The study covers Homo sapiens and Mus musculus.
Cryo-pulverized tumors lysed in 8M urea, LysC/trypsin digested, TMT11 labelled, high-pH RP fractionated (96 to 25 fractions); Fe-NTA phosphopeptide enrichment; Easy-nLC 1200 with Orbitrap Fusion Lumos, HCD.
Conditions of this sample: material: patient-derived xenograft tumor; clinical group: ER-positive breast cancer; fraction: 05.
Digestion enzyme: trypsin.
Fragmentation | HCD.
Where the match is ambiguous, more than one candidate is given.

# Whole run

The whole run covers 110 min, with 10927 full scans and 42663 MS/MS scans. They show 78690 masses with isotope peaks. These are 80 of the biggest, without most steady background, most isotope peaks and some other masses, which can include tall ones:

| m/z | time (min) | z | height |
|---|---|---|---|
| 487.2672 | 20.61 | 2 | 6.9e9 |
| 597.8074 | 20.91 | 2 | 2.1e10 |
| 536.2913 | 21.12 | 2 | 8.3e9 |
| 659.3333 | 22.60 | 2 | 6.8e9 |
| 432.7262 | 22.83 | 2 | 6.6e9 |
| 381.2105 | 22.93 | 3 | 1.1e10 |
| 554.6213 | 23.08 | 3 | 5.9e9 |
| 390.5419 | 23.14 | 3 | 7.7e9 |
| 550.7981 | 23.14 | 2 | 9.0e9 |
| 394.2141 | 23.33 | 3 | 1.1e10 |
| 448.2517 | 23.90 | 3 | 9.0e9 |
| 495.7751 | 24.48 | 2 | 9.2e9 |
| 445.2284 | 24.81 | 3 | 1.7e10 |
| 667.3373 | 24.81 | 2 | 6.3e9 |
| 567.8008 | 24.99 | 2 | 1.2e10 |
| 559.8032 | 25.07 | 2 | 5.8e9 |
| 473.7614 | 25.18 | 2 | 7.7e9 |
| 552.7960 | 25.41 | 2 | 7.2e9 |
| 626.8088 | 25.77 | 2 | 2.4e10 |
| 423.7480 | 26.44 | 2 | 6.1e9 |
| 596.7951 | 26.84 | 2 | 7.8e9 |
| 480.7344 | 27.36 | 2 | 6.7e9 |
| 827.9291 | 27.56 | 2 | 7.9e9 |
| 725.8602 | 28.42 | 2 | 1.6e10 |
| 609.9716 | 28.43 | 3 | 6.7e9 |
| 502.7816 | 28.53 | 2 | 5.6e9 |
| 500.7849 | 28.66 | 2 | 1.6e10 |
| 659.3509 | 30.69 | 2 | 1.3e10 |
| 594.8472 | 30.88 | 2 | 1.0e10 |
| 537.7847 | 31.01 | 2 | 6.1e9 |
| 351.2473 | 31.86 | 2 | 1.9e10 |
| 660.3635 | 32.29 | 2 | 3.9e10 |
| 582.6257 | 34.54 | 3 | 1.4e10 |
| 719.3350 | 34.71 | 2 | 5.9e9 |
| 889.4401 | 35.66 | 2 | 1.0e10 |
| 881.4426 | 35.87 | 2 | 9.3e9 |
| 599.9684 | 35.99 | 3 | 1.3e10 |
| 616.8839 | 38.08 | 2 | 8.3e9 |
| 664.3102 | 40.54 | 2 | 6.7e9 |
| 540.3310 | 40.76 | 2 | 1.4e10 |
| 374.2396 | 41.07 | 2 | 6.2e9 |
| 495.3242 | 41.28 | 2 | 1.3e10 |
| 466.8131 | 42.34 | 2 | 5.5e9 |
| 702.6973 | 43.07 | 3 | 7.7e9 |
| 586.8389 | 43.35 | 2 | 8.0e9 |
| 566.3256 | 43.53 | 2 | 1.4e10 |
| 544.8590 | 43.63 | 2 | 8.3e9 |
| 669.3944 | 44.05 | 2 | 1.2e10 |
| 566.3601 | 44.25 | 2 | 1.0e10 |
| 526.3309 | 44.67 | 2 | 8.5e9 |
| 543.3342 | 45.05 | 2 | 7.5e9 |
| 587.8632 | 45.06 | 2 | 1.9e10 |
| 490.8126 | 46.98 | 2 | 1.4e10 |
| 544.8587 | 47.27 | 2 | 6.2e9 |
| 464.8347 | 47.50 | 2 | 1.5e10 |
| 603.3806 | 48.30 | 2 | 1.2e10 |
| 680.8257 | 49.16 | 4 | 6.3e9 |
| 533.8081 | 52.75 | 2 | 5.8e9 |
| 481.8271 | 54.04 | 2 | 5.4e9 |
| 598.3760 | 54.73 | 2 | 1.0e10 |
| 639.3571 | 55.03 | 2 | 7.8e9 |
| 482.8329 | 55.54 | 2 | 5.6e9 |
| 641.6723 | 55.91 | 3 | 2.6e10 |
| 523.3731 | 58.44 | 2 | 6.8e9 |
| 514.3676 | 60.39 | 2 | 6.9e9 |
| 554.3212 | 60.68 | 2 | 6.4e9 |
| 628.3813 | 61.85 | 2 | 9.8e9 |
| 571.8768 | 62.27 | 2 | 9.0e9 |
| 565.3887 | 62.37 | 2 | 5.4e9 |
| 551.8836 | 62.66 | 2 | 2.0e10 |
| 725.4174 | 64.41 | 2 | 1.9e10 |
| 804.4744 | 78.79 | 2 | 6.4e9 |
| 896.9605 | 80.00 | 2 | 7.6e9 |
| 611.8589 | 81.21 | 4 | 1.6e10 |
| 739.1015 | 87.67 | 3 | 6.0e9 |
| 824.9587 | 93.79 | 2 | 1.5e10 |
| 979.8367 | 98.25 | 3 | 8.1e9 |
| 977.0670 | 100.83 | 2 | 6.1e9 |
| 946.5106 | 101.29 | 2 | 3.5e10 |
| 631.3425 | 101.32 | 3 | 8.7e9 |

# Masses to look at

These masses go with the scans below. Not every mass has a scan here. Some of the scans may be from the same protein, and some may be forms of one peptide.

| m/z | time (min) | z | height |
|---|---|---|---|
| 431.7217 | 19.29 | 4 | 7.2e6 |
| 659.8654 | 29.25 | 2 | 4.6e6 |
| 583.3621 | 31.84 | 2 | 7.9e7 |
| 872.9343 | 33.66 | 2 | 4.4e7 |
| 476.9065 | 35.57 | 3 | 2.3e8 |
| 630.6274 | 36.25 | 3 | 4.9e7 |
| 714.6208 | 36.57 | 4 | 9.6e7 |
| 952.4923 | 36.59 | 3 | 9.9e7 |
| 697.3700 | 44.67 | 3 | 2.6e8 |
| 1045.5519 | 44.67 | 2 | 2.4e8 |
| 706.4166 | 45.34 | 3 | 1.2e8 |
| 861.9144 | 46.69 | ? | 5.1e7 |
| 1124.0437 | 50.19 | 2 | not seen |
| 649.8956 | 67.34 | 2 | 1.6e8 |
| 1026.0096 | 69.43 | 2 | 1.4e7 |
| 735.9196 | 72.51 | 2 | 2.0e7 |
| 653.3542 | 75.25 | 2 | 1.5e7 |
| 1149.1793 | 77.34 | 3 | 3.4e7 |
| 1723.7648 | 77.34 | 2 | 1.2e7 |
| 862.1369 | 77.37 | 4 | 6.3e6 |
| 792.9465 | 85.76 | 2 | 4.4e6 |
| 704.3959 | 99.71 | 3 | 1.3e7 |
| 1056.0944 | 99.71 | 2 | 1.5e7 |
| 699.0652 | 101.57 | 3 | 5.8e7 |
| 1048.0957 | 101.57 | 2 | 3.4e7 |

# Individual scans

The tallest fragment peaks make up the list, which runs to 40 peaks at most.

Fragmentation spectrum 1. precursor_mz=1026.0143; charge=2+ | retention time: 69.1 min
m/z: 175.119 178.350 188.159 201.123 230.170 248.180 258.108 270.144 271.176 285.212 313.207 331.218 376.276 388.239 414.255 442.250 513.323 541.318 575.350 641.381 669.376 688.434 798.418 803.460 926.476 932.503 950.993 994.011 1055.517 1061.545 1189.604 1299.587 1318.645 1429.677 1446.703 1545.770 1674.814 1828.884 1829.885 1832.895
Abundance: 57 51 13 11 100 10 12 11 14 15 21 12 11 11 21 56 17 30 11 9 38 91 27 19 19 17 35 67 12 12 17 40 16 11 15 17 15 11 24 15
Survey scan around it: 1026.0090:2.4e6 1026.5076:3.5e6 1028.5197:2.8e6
Potential peptides:
- (tmt)-M(ox)EVQEQEEDISSLIR - firm, 99%
Ion assignments: 175.12 y1 | 230.17 tag ion | 271.18 y2-NH3 | 442.25 b2-CH4SO | 541.32 b3-CH4SO | 575.35 y5 | 669.38 b4-CH4SO | 688.43 y6 | 798.42 b5-CH4SO | 803.46 y7 | 926.48 b6-CH4SO | 932.50 y8 | 994.01 p-CH4SO²⁺ | 1055.52 b7-CH4SO | 1061.55 y9 | 1189.60 y10 | 1299.59 b9-CH4SO | 1318.65 y11 | 1429.68 y12-NH3 | 1446.70 y12 | 1545.77 y13 | 1674.81 y14

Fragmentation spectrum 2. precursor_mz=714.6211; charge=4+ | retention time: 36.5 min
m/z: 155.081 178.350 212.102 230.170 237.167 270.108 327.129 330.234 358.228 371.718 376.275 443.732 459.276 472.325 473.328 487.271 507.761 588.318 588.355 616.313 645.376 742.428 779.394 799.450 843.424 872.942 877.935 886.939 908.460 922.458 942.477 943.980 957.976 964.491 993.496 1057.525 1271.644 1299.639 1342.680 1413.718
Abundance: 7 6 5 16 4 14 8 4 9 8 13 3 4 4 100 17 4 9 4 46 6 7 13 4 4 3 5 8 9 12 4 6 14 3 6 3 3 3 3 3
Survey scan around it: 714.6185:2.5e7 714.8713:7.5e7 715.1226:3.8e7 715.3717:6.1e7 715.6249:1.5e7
Potential peptides:
- (tmt)-QEEPPPGPQRPDQSAAAAGPGDPK(tmt) - firm, 99%
Ion assignments: 155.08 int. PG | 212.10 int. GPG | 230.17 tag ion | 237.17 y2²⁺ | 270.11 int. PGD | 327.13 int. GPGD | 330.23 a1 | 358.23 b1 | 371.72 y5²⁺ | 376.28 y1 | 459.28 a2 | 473.33 y2 | 487.27 b2 | 588.32 a3 | 588.36 y3 | 616.31 b3 | 645.38 y4 | 742.43 y5 | 779.39 b12²⁺ | 799.45 y6 | 843.42 b13²⁺ | 877.94 b14-H2O²⁺ | 886.94 b14²⁺ | 922.46 b15²⁺ | 957.98 b16²⁺ | 964.49 b7 | 993.50 b17²⁺ | 1057.53 b19²⁺ | 1413.72 y13

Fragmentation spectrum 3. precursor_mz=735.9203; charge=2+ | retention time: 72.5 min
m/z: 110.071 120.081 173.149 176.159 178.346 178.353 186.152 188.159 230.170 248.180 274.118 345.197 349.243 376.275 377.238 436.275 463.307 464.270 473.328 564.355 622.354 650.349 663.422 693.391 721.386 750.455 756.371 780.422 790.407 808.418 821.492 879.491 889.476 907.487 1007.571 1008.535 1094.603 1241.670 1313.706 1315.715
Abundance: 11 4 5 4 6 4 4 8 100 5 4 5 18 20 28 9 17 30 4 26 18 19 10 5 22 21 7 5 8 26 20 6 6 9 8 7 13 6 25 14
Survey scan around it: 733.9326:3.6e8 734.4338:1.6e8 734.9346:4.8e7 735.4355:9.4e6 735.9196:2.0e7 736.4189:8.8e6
Potential peptides:
- (tmt)-FSWASVTSK(tmt) - firm, 99%
Ion assignments: 120.08 imm. F | 230.17 tag ion | 274.12 int. SW | 349.24 a1 | 376.28 y1 | 377.24 b1 | 436.28 a2 | 463.31 y2 | 464.27 b2 | 564.36 y3 | 622.35 a3 | 650.35 b3 | 663.42 y4 | 693.39 a4 | 721.39 b4 | 750.46 y5 | 780.42 a5 | 790.41 b5-H2O | 808.42 b5 | 821.49 y6 | 879.49 a6 | 889.48 b6-H2O | 907.49 b6 | 1007.57 y7 | 1008.54 b7 | 1094.60 y8

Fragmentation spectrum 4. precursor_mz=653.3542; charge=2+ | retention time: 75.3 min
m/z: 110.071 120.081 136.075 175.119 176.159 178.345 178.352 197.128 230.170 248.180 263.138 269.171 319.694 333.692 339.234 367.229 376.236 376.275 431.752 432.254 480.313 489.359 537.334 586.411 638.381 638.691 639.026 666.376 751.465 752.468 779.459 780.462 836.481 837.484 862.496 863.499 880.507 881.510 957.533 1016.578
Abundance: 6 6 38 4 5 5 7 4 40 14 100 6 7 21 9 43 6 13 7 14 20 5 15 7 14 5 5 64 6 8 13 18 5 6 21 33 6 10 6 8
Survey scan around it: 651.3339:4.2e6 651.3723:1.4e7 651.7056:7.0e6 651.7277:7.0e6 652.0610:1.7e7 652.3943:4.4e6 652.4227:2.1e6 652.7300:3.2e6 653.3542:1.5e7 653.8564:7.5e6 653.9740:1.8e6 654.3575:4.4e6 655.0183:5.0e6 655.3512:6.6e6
Potential peptides:
- (tmt)-HLGEITYPF - firm, 99%
Ion assignments: 110.07 imm. H | 120.08 imm. F | 136.08 imm. Y | 230.17 tag ion | 263.14 y2 | 333.69 b4²⁺ | 339.23 a1 | 367.23 b1 | 431.75 b6-H2O²⁺ | 480.31 b2 | 537.33 b3 | 638.38 a4 | 666.38 b4 | 751.47 a5 | 779.46 b5 | 862.50 b6-H2O | 880.51 b6

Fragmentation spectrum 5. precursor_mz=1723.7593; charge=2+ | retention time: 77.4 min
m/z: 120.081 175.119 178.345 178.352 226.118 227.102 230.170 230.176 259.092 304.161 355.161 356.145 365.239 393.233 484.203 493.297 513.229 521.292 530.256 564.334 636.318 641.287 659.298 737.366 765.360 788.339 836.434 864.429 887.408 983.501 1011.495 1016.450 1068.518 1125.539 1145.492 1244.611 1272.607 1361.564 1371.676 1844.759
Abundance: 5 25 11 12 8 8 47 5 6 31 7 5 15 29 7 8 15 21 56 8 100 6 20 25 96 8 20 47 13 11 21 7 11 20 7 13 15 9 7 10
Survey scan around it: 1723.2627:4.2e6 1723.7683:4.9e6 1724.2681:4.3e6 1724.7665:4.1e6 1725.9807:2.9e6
Potential peptides:
- (tmt)-YQDEVFGGFVTEPQEESEEEVEEPEER at M+1 - good, 95%
Ion assignments: 120.08 imm. F | 175.12 y1 | 226.12 int. PQ | 227.10 int. EP | 230.17 tag ion | 259.09 int. EE | 304.16 y2 | 355.16 int. EPQ | 356.15 int. EEP | 365.24 a1 | 393.23 b1 | 484.20 int. EPQE | 493.30 a2 | 513.23 y4-NH3 | 521.29 b2 | 530.26 y4 | 636.32 b3 | 641.29 y5-H2O | 659.30 y5 | 737.37 a4 | 765.36 b4 | 788.34 y6 | 836.43 a5 | 864.43 b5 | 887.41 y7 | 983.50 a6 | 1011.50 b6 | 1016.45 y8 | 1068.52 b7 | 1125.54 b8 | 1145.49 y9 | 1244.61 a9 | 1272.61 b9 | 1361.56 y11 | 1371.68 b10 | 1844.76 y15

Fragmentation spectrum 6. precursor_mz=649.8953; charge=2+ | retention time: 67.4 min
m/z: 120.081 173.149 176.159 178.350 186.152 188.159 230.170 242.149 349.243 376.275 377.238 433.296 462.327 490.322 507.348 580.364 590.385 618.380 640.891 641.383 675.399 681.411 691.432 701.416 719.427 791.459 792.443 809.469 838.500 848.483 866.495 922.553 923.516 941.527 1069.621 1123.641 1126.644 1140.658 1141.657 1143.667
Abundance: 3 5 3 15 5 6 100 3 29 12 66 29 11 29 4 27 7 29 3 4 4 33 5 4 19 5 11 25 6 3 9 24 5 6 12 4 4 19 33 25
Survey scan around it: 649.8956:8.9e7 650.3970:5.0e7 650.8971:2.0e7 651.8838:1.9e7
Potential peptides:
- (tmt)-FIQTFGK(tmt) - firm, 99%
Ion assignments: 120.08 imm. F | 230.17 tag ion | 242.15 int. IQ | 349.24 a1 | 376.28 y1 | 377.24 b1 | 433.30 y2 | 462.33 a2 | 490.32 b2 | 580.36 y3 | 590.39 a3 | 618.38 b3 | 640.89 p-H2O²⁺ | 641.38 p-NH3²⁺ | 681.41 y4 | 691.43 a4 | 701.42 b4-H2O | 719.43 b4 | 791.46 y5-H2O | 792.44 y5-NH3 | 809.47 y5 | 838.50 a5 | 848.48 b5-H2O | 866.50 b5 | 922.55 y6 | 923.52 b6

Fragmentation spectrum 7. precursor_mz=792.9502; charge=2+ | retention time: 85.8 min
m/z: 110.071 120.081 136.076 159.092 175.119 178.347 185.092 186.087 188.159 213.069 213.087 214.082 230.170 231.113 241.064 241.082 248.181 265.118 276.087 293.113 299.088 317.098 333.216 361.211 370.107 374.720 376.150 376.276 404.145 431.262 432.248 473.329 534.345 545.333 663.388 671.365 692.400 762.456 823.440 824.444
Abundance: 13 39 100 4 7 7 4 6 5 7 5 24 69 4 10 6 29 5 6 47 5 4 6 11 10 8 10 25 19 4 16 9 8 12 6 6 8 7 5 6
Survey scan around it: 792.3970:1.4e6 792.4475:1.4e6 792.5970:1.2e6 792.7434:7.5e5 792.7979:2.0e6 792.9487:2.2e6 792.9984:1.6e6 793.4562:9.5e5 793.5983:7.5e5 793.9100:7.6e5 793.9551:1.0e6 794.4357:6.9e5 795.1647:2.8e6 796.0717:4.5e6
Potential peptides:
- (tmt)-MALFMVEGTK(tmt) - firm, 99%
Ion assignments: 120.08 imm. F | 230.17 tag ion | 333.22 a1 | 361.21 b1 | 376.28 y1 | 432.25 b2 | 534.35 y3 | 545.33 b3 | 663.39 y4 | 692.40 b4 | 762.46 y5 | 823.44 b5

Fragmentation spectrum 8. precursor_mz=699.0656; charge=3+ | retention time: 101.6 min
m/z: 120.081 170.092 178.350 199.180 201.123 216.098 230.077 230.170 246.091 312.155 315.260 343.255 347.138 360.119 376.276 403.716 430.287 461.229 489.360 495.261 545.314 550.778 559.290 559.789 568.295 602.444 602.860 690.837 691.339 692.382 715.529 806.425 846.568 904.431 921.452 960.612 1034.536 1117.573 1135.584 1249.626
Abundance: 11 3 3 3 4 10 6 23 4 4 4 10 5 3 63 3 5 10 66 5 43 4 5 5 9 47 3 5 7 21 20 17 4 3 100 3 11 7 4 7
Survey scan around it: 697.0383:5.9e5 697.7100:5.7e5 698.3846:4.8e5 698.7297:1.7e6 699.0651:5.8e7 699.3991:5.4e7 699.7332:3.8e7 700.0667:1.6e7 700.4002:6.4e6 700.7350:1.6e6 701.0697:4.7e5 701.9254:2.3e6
Potential peptides:
- (tmt)-LSDFNDITNMLLLK(tmt) - firm, 99%
Ion assignments: 120.08 imm. F | 216.10 int. TN | 230.08 int. ND | 230.17 tag ion | 246.09 int. NM | 315.26 a1 | 343.26 b1 | 347.14 int. TNM | 376.28 y1 | 430.29 b2 | 489.36 y2 | 545.31 b3 | 602.44 y3 | 692.38 b4 | 715.53 y4 | 806.43 b5 | 846.57 y5 | 904.43 b6-NH3 | 921.45 b6 | 960.61 y6 | 1034.54 b7 | 1117.57 b8-H2O | 1135.58 b8 | 1249.63 b9

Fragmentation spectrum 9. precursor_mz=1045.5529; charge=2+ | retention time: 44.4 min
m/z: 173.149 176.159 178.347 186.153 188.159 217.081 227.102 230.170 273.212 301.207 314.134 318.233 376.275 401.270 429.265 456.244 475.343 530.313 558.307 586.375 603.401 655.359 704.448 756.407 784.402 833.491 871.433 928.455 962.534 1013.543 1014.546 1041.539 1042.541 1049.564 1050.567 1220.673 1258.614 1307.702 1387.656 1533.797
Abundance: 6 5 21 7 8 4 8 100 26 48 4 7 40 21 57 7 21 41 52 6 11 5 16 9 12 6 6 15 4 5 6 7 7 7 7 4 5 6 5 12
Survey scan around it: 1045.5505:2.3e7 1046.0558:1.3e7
Potential peptides:
- (tmt)-AQEPESGLSEETQVK(tmt) - firm, 99%
Ion assignments: 217.08 int. ES | 227.10 int. EP | 230.17 tag ion | 273.21 a1 | 301.21 b1 | 314.13 int. PES | 376.28 y1 | 401.27 a2 | 429.27 b2 | 475.34 y2 | 530.31 a3 | 558.31 b3 | 586.38 y3-NH3 | 603.40 y3 | 655.36 b4 | 704.45 y4 | 756.41 a5 | 784.40 b5 | 833.49 y5 | 871.43 b6 | 928.46 b7 | 962.53 y6 | 1013.54 a8 | 1014.55 a8+i | 1041.54 b8 | 1042.54 b8+i | 1049.56 y7 | 1050.57 y7+i

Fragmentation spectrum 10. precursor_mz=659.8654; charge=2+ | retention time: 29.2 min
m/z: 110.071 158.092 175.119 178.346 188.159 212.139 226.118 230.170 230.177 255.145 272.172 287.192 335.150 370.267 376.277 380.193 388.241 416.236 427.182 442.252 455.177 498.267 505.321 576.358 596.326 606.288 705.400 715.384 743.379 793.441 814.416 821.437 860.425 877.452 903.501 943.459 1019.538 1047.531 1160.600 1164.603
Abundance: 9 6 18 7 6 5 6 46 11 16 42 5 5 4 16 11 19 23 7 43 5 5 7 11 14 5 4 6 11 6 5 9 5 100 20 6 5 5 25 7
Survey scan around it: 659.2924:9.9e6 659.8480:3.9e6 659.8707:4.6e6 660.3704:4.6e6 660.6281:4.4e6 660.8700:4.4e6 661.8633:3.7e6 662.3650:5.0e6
Potential peptides:
- (tmt)-GEPTEAEK(tmt) - firm, 99%
Ion assignments: 230.17 tag ion | 287.19 b1 | 376.28 y1 | 388.24 a2 | 416.24 b2 | 505.32 y2 | 576.36 y3 | 596.33 b4-H2O | 705.40 y4 | 715.38 a5 | 743.38 b5 | 814.42 b6 | 903.50 y6 | 943.46 b7

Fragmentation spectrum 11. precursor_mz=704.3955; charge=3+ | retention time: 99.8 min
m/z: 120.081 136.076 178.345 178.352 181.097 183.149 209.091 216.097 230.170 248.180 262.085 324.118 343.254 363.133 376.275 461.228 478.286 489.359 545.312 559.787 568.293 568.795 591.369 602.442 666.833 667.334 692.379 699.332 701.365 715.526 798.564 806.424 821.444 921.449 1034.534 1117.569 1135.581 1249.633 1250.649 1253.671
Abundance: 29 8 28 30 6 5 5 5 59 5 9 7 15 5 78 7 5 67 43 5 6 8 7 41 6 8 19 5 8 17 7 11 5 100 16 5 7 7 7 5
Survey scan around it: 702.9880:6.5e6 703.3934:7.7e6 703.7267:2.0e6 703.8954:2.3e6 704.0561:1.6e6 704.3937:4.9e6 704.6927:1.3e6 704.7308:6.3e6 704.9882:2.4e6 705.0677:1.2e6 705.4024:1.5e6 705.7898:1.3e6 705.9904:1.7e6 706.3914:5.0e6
Compared with scan 8, the neutral mass is about 15.99 Da heavier. Recurring here: that scan's b6, b7, b8, b9, y1, y2, y3 and y4.
Potential peptides:
- (tmt)-LSDFNDITNM(ox)LLLK(tmt) - firm, 99%
Ion assignments: 120.08 imm. F | 216.10 int. TN | 230.17 tag ion | 262.09 int. NM(ox) | 343.25 b1 | 363.13 int. TNM(ox) | 376.28 y1 | 489.36 y2 | 545.31 b3 | 602.44 y3 | 692.38 b4 | 715.53 y4 | 798.56 y5-CH4SO | 806.42 b5 | 921.45 b6 | 1034.53 b7 | 1117.57 b8-H2O | 1135.58 b8 | 1249.63 b9

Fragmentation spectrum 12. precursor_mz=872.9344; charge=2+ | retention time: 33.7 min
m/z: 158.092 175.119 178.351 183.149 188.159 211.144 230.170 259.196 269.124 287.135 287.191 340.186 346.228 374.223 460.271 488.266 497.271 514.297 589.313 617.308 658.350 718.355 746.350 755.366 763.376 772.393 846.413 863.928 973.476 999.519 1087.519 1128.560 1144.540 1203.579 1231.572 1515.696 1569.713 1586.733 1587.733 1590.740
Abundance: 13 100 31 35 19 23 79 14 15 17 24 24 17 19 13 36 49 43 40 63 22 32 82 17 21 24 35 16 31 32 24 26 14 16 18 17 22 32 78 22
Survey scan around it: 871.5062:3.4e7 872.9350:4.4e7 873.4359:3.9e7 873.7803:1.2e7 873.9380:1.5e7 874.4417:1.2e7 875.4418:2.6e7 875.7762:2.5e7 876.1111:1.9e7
Potential peptides:
- (tmt)-GSNEEQVNGSPLER - firm, 99%
Ion assignments: 158.09 y1-NH3 | 175.12 y1 | 183.15 int. PL-CO | 211.14 int. PL | 230.17 tag ion | 259.20 a1 | 287.14 y2-NH3 | 287.19 b1 | 340.19 int. PLE | 346.23 a2 | 374.22 b2 | 460.27 a3 | 488.27 b3 | 497.27 y4-NH3 | 514.30 y4 | 589.31 a4 | 617.31 b4 | 658.35 y6 | 718.36 a5 | 746.35 b5 | 755.37 y7-NH3 | 772.39 y7 | 863.93 p-H2O²⁺ | 973.48 b7 | 999.52 y9 | 1087.52 b8 | 1128.56 y10 | 1144.54 b9 | 1203.58 a10 | 1231.57 b10

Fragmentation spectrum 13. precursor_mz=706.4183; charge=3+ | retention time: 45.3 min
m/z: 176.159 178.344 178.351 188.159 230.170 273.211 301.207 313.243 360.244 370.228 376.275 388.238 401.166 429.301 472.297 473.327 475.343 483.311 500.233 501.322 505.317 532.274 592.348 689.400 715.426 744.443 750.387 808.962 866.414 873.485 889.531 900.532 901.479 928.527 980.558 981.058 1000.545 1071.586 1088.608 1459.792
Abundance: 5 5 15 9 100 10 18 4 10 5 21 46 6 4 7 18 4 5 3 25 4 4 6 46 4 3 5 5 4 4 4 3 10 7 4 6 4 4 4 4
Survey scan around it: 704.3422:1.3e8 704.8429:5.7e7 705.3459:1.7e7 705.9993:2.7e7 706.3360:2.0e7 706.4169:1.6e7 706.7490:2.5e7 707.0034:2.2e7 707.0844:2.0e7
Potential peptides:
- (tmt)-ASLPSSEVAK(tmt)PSEK(tmt) - firm, 99%
Ion assignments: 230.17 tag ion | 273.21 a1 | 301.21 b1 | 360.24 a2 | 370.23 b2-H2O | 376.28 y1 | 388.24 b2 | 401.17 int. PSSE | 429.30 int. AK(tmt) | 473.33 a3 | 483.31 b3-H2O | 500.23 int. PSSEV | 501.32 b3 | 505.32 y2 | 592.35 y3 | 689.40 y4 | 808.96 y11²⁺ | 873.49 a7 | 901.48 b7 | 1000.55 b8 | 1071.59 b9

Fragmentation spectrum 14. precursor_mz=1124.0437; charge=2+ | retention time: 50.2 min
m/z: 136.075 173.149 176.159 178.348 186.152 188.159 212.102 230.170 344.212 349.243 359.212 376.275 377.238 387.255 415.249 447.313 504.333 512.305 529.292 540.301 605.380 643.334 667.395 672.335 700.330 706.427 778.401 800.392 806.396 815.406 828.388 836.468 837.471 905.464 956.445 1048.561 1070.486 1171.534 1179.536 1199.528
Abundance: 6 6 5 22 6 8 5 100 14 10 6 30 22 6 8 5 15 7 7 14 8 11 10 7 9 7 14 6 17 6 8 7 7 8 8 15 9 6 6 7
Potential peptides:
- (tmt)-NANGGYVC(cam)NAC(cam)GLYQK(tmt) - good, 90%
Ion assignments: 136.08 imm. Y | 230.17 tag ion | 344.21 b1 | 376.28 y1 | 387.26 a2 | 415.25 b2 | 504.33 y2 | 529.29 b3 | 643.33 b5 | 667.40 y3 | 778.40 a6 | 806.40 b6 | 905.46 b7 | 1179.54 b9
Probable second peptide in the scan: (tmt)-FYC(cam)QQNEPNMTTQK(tmt) [z=2] - 540.30 b2 | 605.38 y3 | 700.33 b3 | 706.43 y4 | 828.39 b4 | 837.47 y5 | 956.45 b5 | 1048.56 y7 | 1070.49 b6 | 1199.53 b7

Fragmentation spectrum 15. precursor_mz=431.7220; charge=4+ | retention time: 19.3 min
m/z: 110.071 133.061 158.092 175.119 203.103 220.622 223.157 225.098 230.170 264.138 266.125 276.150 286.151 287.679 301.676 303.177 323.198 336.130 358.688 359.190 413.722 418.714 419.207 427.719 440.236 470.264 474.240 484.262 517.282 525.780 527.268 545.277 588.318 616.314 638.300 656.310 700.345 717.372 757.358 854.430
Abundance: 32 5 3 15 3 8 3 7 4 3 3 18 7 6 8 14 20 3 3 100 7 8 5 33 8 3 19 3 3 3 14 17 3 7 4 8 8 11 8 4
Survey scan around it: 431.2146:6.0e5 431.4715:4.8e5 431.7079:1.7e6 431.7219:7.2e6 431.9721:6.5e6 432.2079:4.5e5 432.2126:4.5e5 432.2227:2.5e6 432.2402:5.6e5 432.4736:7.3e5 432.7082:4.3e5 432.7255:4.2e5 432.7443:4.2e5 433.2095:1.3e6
Potential peptides:
- (tmt)-RSEDHLTESHQR - firm, 99%
Ion assignments: 110.07 imm. H | 158.09 y1-NH3 | 175.12 y1 | 220.62 y3²⁺ | 225.10 int. SH | 230.17 tag ion | 264.14 y4²⁺ | 266.13 int. HQ | 286.15 y2-NH3 | 301.68 b3²⁺ | 303.18 y2 | 359.19 b4²⁺ | 418.71 b5-H2O²⁺ | 419.21 b5-NH3²⁺ | 427.72 b5²⁺ | 440.24 y3 | 484.26 b6²⁺ | 525.78 b7-H2O²⁺ | 527.27 y4 | 638.30 y5-H2O | 656.31 y5 | 700.35 b4-NH3 | 717.37 b4 | 757.36 y6 | 854.43 b5

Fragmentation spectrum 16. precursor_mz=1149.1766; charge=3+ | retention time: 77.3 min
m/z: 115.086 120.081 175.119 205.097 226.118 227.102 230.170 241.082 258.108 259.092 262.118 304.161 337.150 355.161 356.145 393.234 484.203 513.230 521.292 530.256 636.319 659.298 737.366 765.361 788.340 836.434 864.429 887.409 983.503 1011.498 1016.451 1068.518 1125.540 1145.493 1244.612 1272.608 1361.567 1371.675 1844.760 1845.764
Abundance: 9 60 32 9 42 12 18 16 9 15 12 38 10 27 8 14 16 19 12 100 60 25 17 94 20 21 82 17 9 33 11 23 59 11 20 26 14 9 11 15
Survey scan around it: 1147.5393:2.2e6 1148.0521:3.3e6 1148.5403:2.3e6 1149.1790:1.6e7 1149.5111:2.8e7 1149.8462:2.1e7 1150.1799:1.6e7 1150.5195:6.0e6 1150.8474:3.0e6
Potential peptides:
- (tmt)-YQDEVFGGFVTEPQEESEEEVEEPEER - firm, 99%
Ion assignments: 120.08 imm. F | 175.12 y1 | 205.10 int. FG | 226.12 int. PQ | 227.10 int. EP | 230.17 tag ion | 241.08 int. EE-H2O | 258.11 int. QE | 259.09 int. EE | 262.12 int. FGG | 304.16 y2 | 337.15 int. EPQ-H2O | 355.16 int. EPQ | 356.15 int. EEP | 393.23 b1 | 484.20 int. EPQE | 513.23 y4-NH3 | 521.29 b2 | 530.26 y4 | 636.32 b3 | 659.30 y5 | 737.37 a4 | 765.36 b4 | 788.34 y6 | 836.43 a5 | 864.43 b5 | 887.41 y7 | 983.50 a6 | 1011.50 b6 | 1016.45 y8 | 1068.52 b7 | 1125.54 b8 | 1145.49 y9 | 1244.61 a9 | 1272.61 b9 | 1361.57 y11 | 1371.68 b10 | 1844.76 y15 | 1845.76 y15+i

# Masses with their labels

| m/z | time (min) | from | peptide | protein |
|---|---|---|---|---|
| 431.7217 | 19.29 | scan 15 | (tmt)-RSEDHLTESHQR | TRPS1 |
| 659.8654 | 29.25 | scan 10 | (tmt)-GEPTEAEK(tmt) | PRKDC |
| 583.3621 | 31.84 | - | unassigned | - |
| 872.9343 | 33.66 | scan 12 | (tmt)-GSNEEQVNGSPLER | TRPS1 |
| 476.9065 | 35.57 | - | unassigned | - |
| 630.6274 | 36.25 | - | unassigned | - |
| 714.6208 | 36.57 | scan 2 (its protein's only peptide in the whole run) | (tmt)-QEEPPPGPQRPDQSAAAAGPGDPK(tmt) | TRIR (rests on one peptide) |
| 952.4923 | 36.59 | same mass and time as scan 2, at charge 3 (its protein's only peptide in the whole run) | (tmt)-QEEPPPGPQRPDQSAAAAGPGDPK(tmt) | TRIR (rests on one peptide) |
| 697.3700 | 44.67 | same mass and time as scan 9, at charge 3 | (tmt)-AQEPESGLSEETQVK(tmt) | PRKDC |
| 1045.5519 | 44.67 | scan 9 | (tmt)-AQEPESGLSEETQVK(tmt) | PRKDC |
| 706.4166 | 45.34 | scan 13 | (tmt)-ASLPSSEVAK(tmt)PSEK(tmt) | TRPS1 |
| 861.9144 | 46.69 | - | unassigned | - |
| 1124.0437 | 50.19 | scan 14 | (tmt)-NANGGYVC(cam)NAC(cam)GLYQK(tmt) | TRPS1 |
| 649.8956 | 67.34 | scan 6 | (tmt)-FIQTFGK(tmt) | PRKDC |
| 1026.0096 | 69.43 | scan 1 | (tmt)-M(ox)EVQEQEEDISSLIR | PRKDC |
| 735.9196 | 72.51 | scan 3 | (tmt)-FSWASVTSK(tmt) | G3BP1 (or a close relative) |
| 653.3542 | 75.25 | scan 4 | (tmt)-HLGEITYPF | TRPS1 |
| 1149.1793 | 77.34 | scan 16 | (tmt)-YQDEVFGGFVTEPQEESEEEVEEPEER | G3BP1 |
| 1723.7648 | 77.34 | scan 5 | (tmt)-YQDEVFGGFVTEPQEESEEEVEEPEER at M+1 | G3BP1 |
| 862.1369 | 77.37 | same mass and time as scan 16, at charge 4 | (tmt)-YQDEVFGGFVTEPQEESEEEVEEPEER | G3BP1 |
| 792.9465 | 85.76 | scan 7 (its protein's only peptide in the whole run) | (tmt)-MALFMVEGTK(tmt) | CTIF (rests on one peptide) |
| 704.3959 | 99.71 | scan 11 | (tmt)-LSDFNDITNM(ox)LLLK(tmt) | PRKDC |
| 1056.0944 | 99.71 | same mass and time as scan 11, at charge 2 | (tmt)-LSDFNDITNM(ox)LLLK(tmt) | PRKDC |
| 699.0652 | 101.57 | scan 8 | (tmt)-LSDFNDITNMLLLK(tmt) | PRKDC |
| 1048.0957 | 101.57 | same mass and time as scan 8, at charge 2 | (tmt)-LSDFNDITNMLLLK(tmt) | PRKDC |

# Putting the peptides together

- Scans 1, 6, 8, 9, 10 and 11: 5 peptides of DNA-dependent protein kinase catalytic subunit (PRKDC, P78527). These scans cover residues 2984-2991, 3218-3232, 3632-3638, 3656-3669 and 4091-4105 of its 4128 residues.
- Scans 3, 5 and 16: 2 peptides of Ras GTPase-activating protein-binding protein 1 (G3BP1, Q13283). These scans cover residues 133-159 and 249-257 of its 466 residues. 1 of the peptides could also come from a close relative.
- Scans 4, 12, 13, 14 and 15: 5 peptides of Zinc finger transcription factor Trps1 (TRPS1, Q9UHF7). These scans cover residues 364-377, 577-585, 910-925 and 969-994 of its 1281 residues.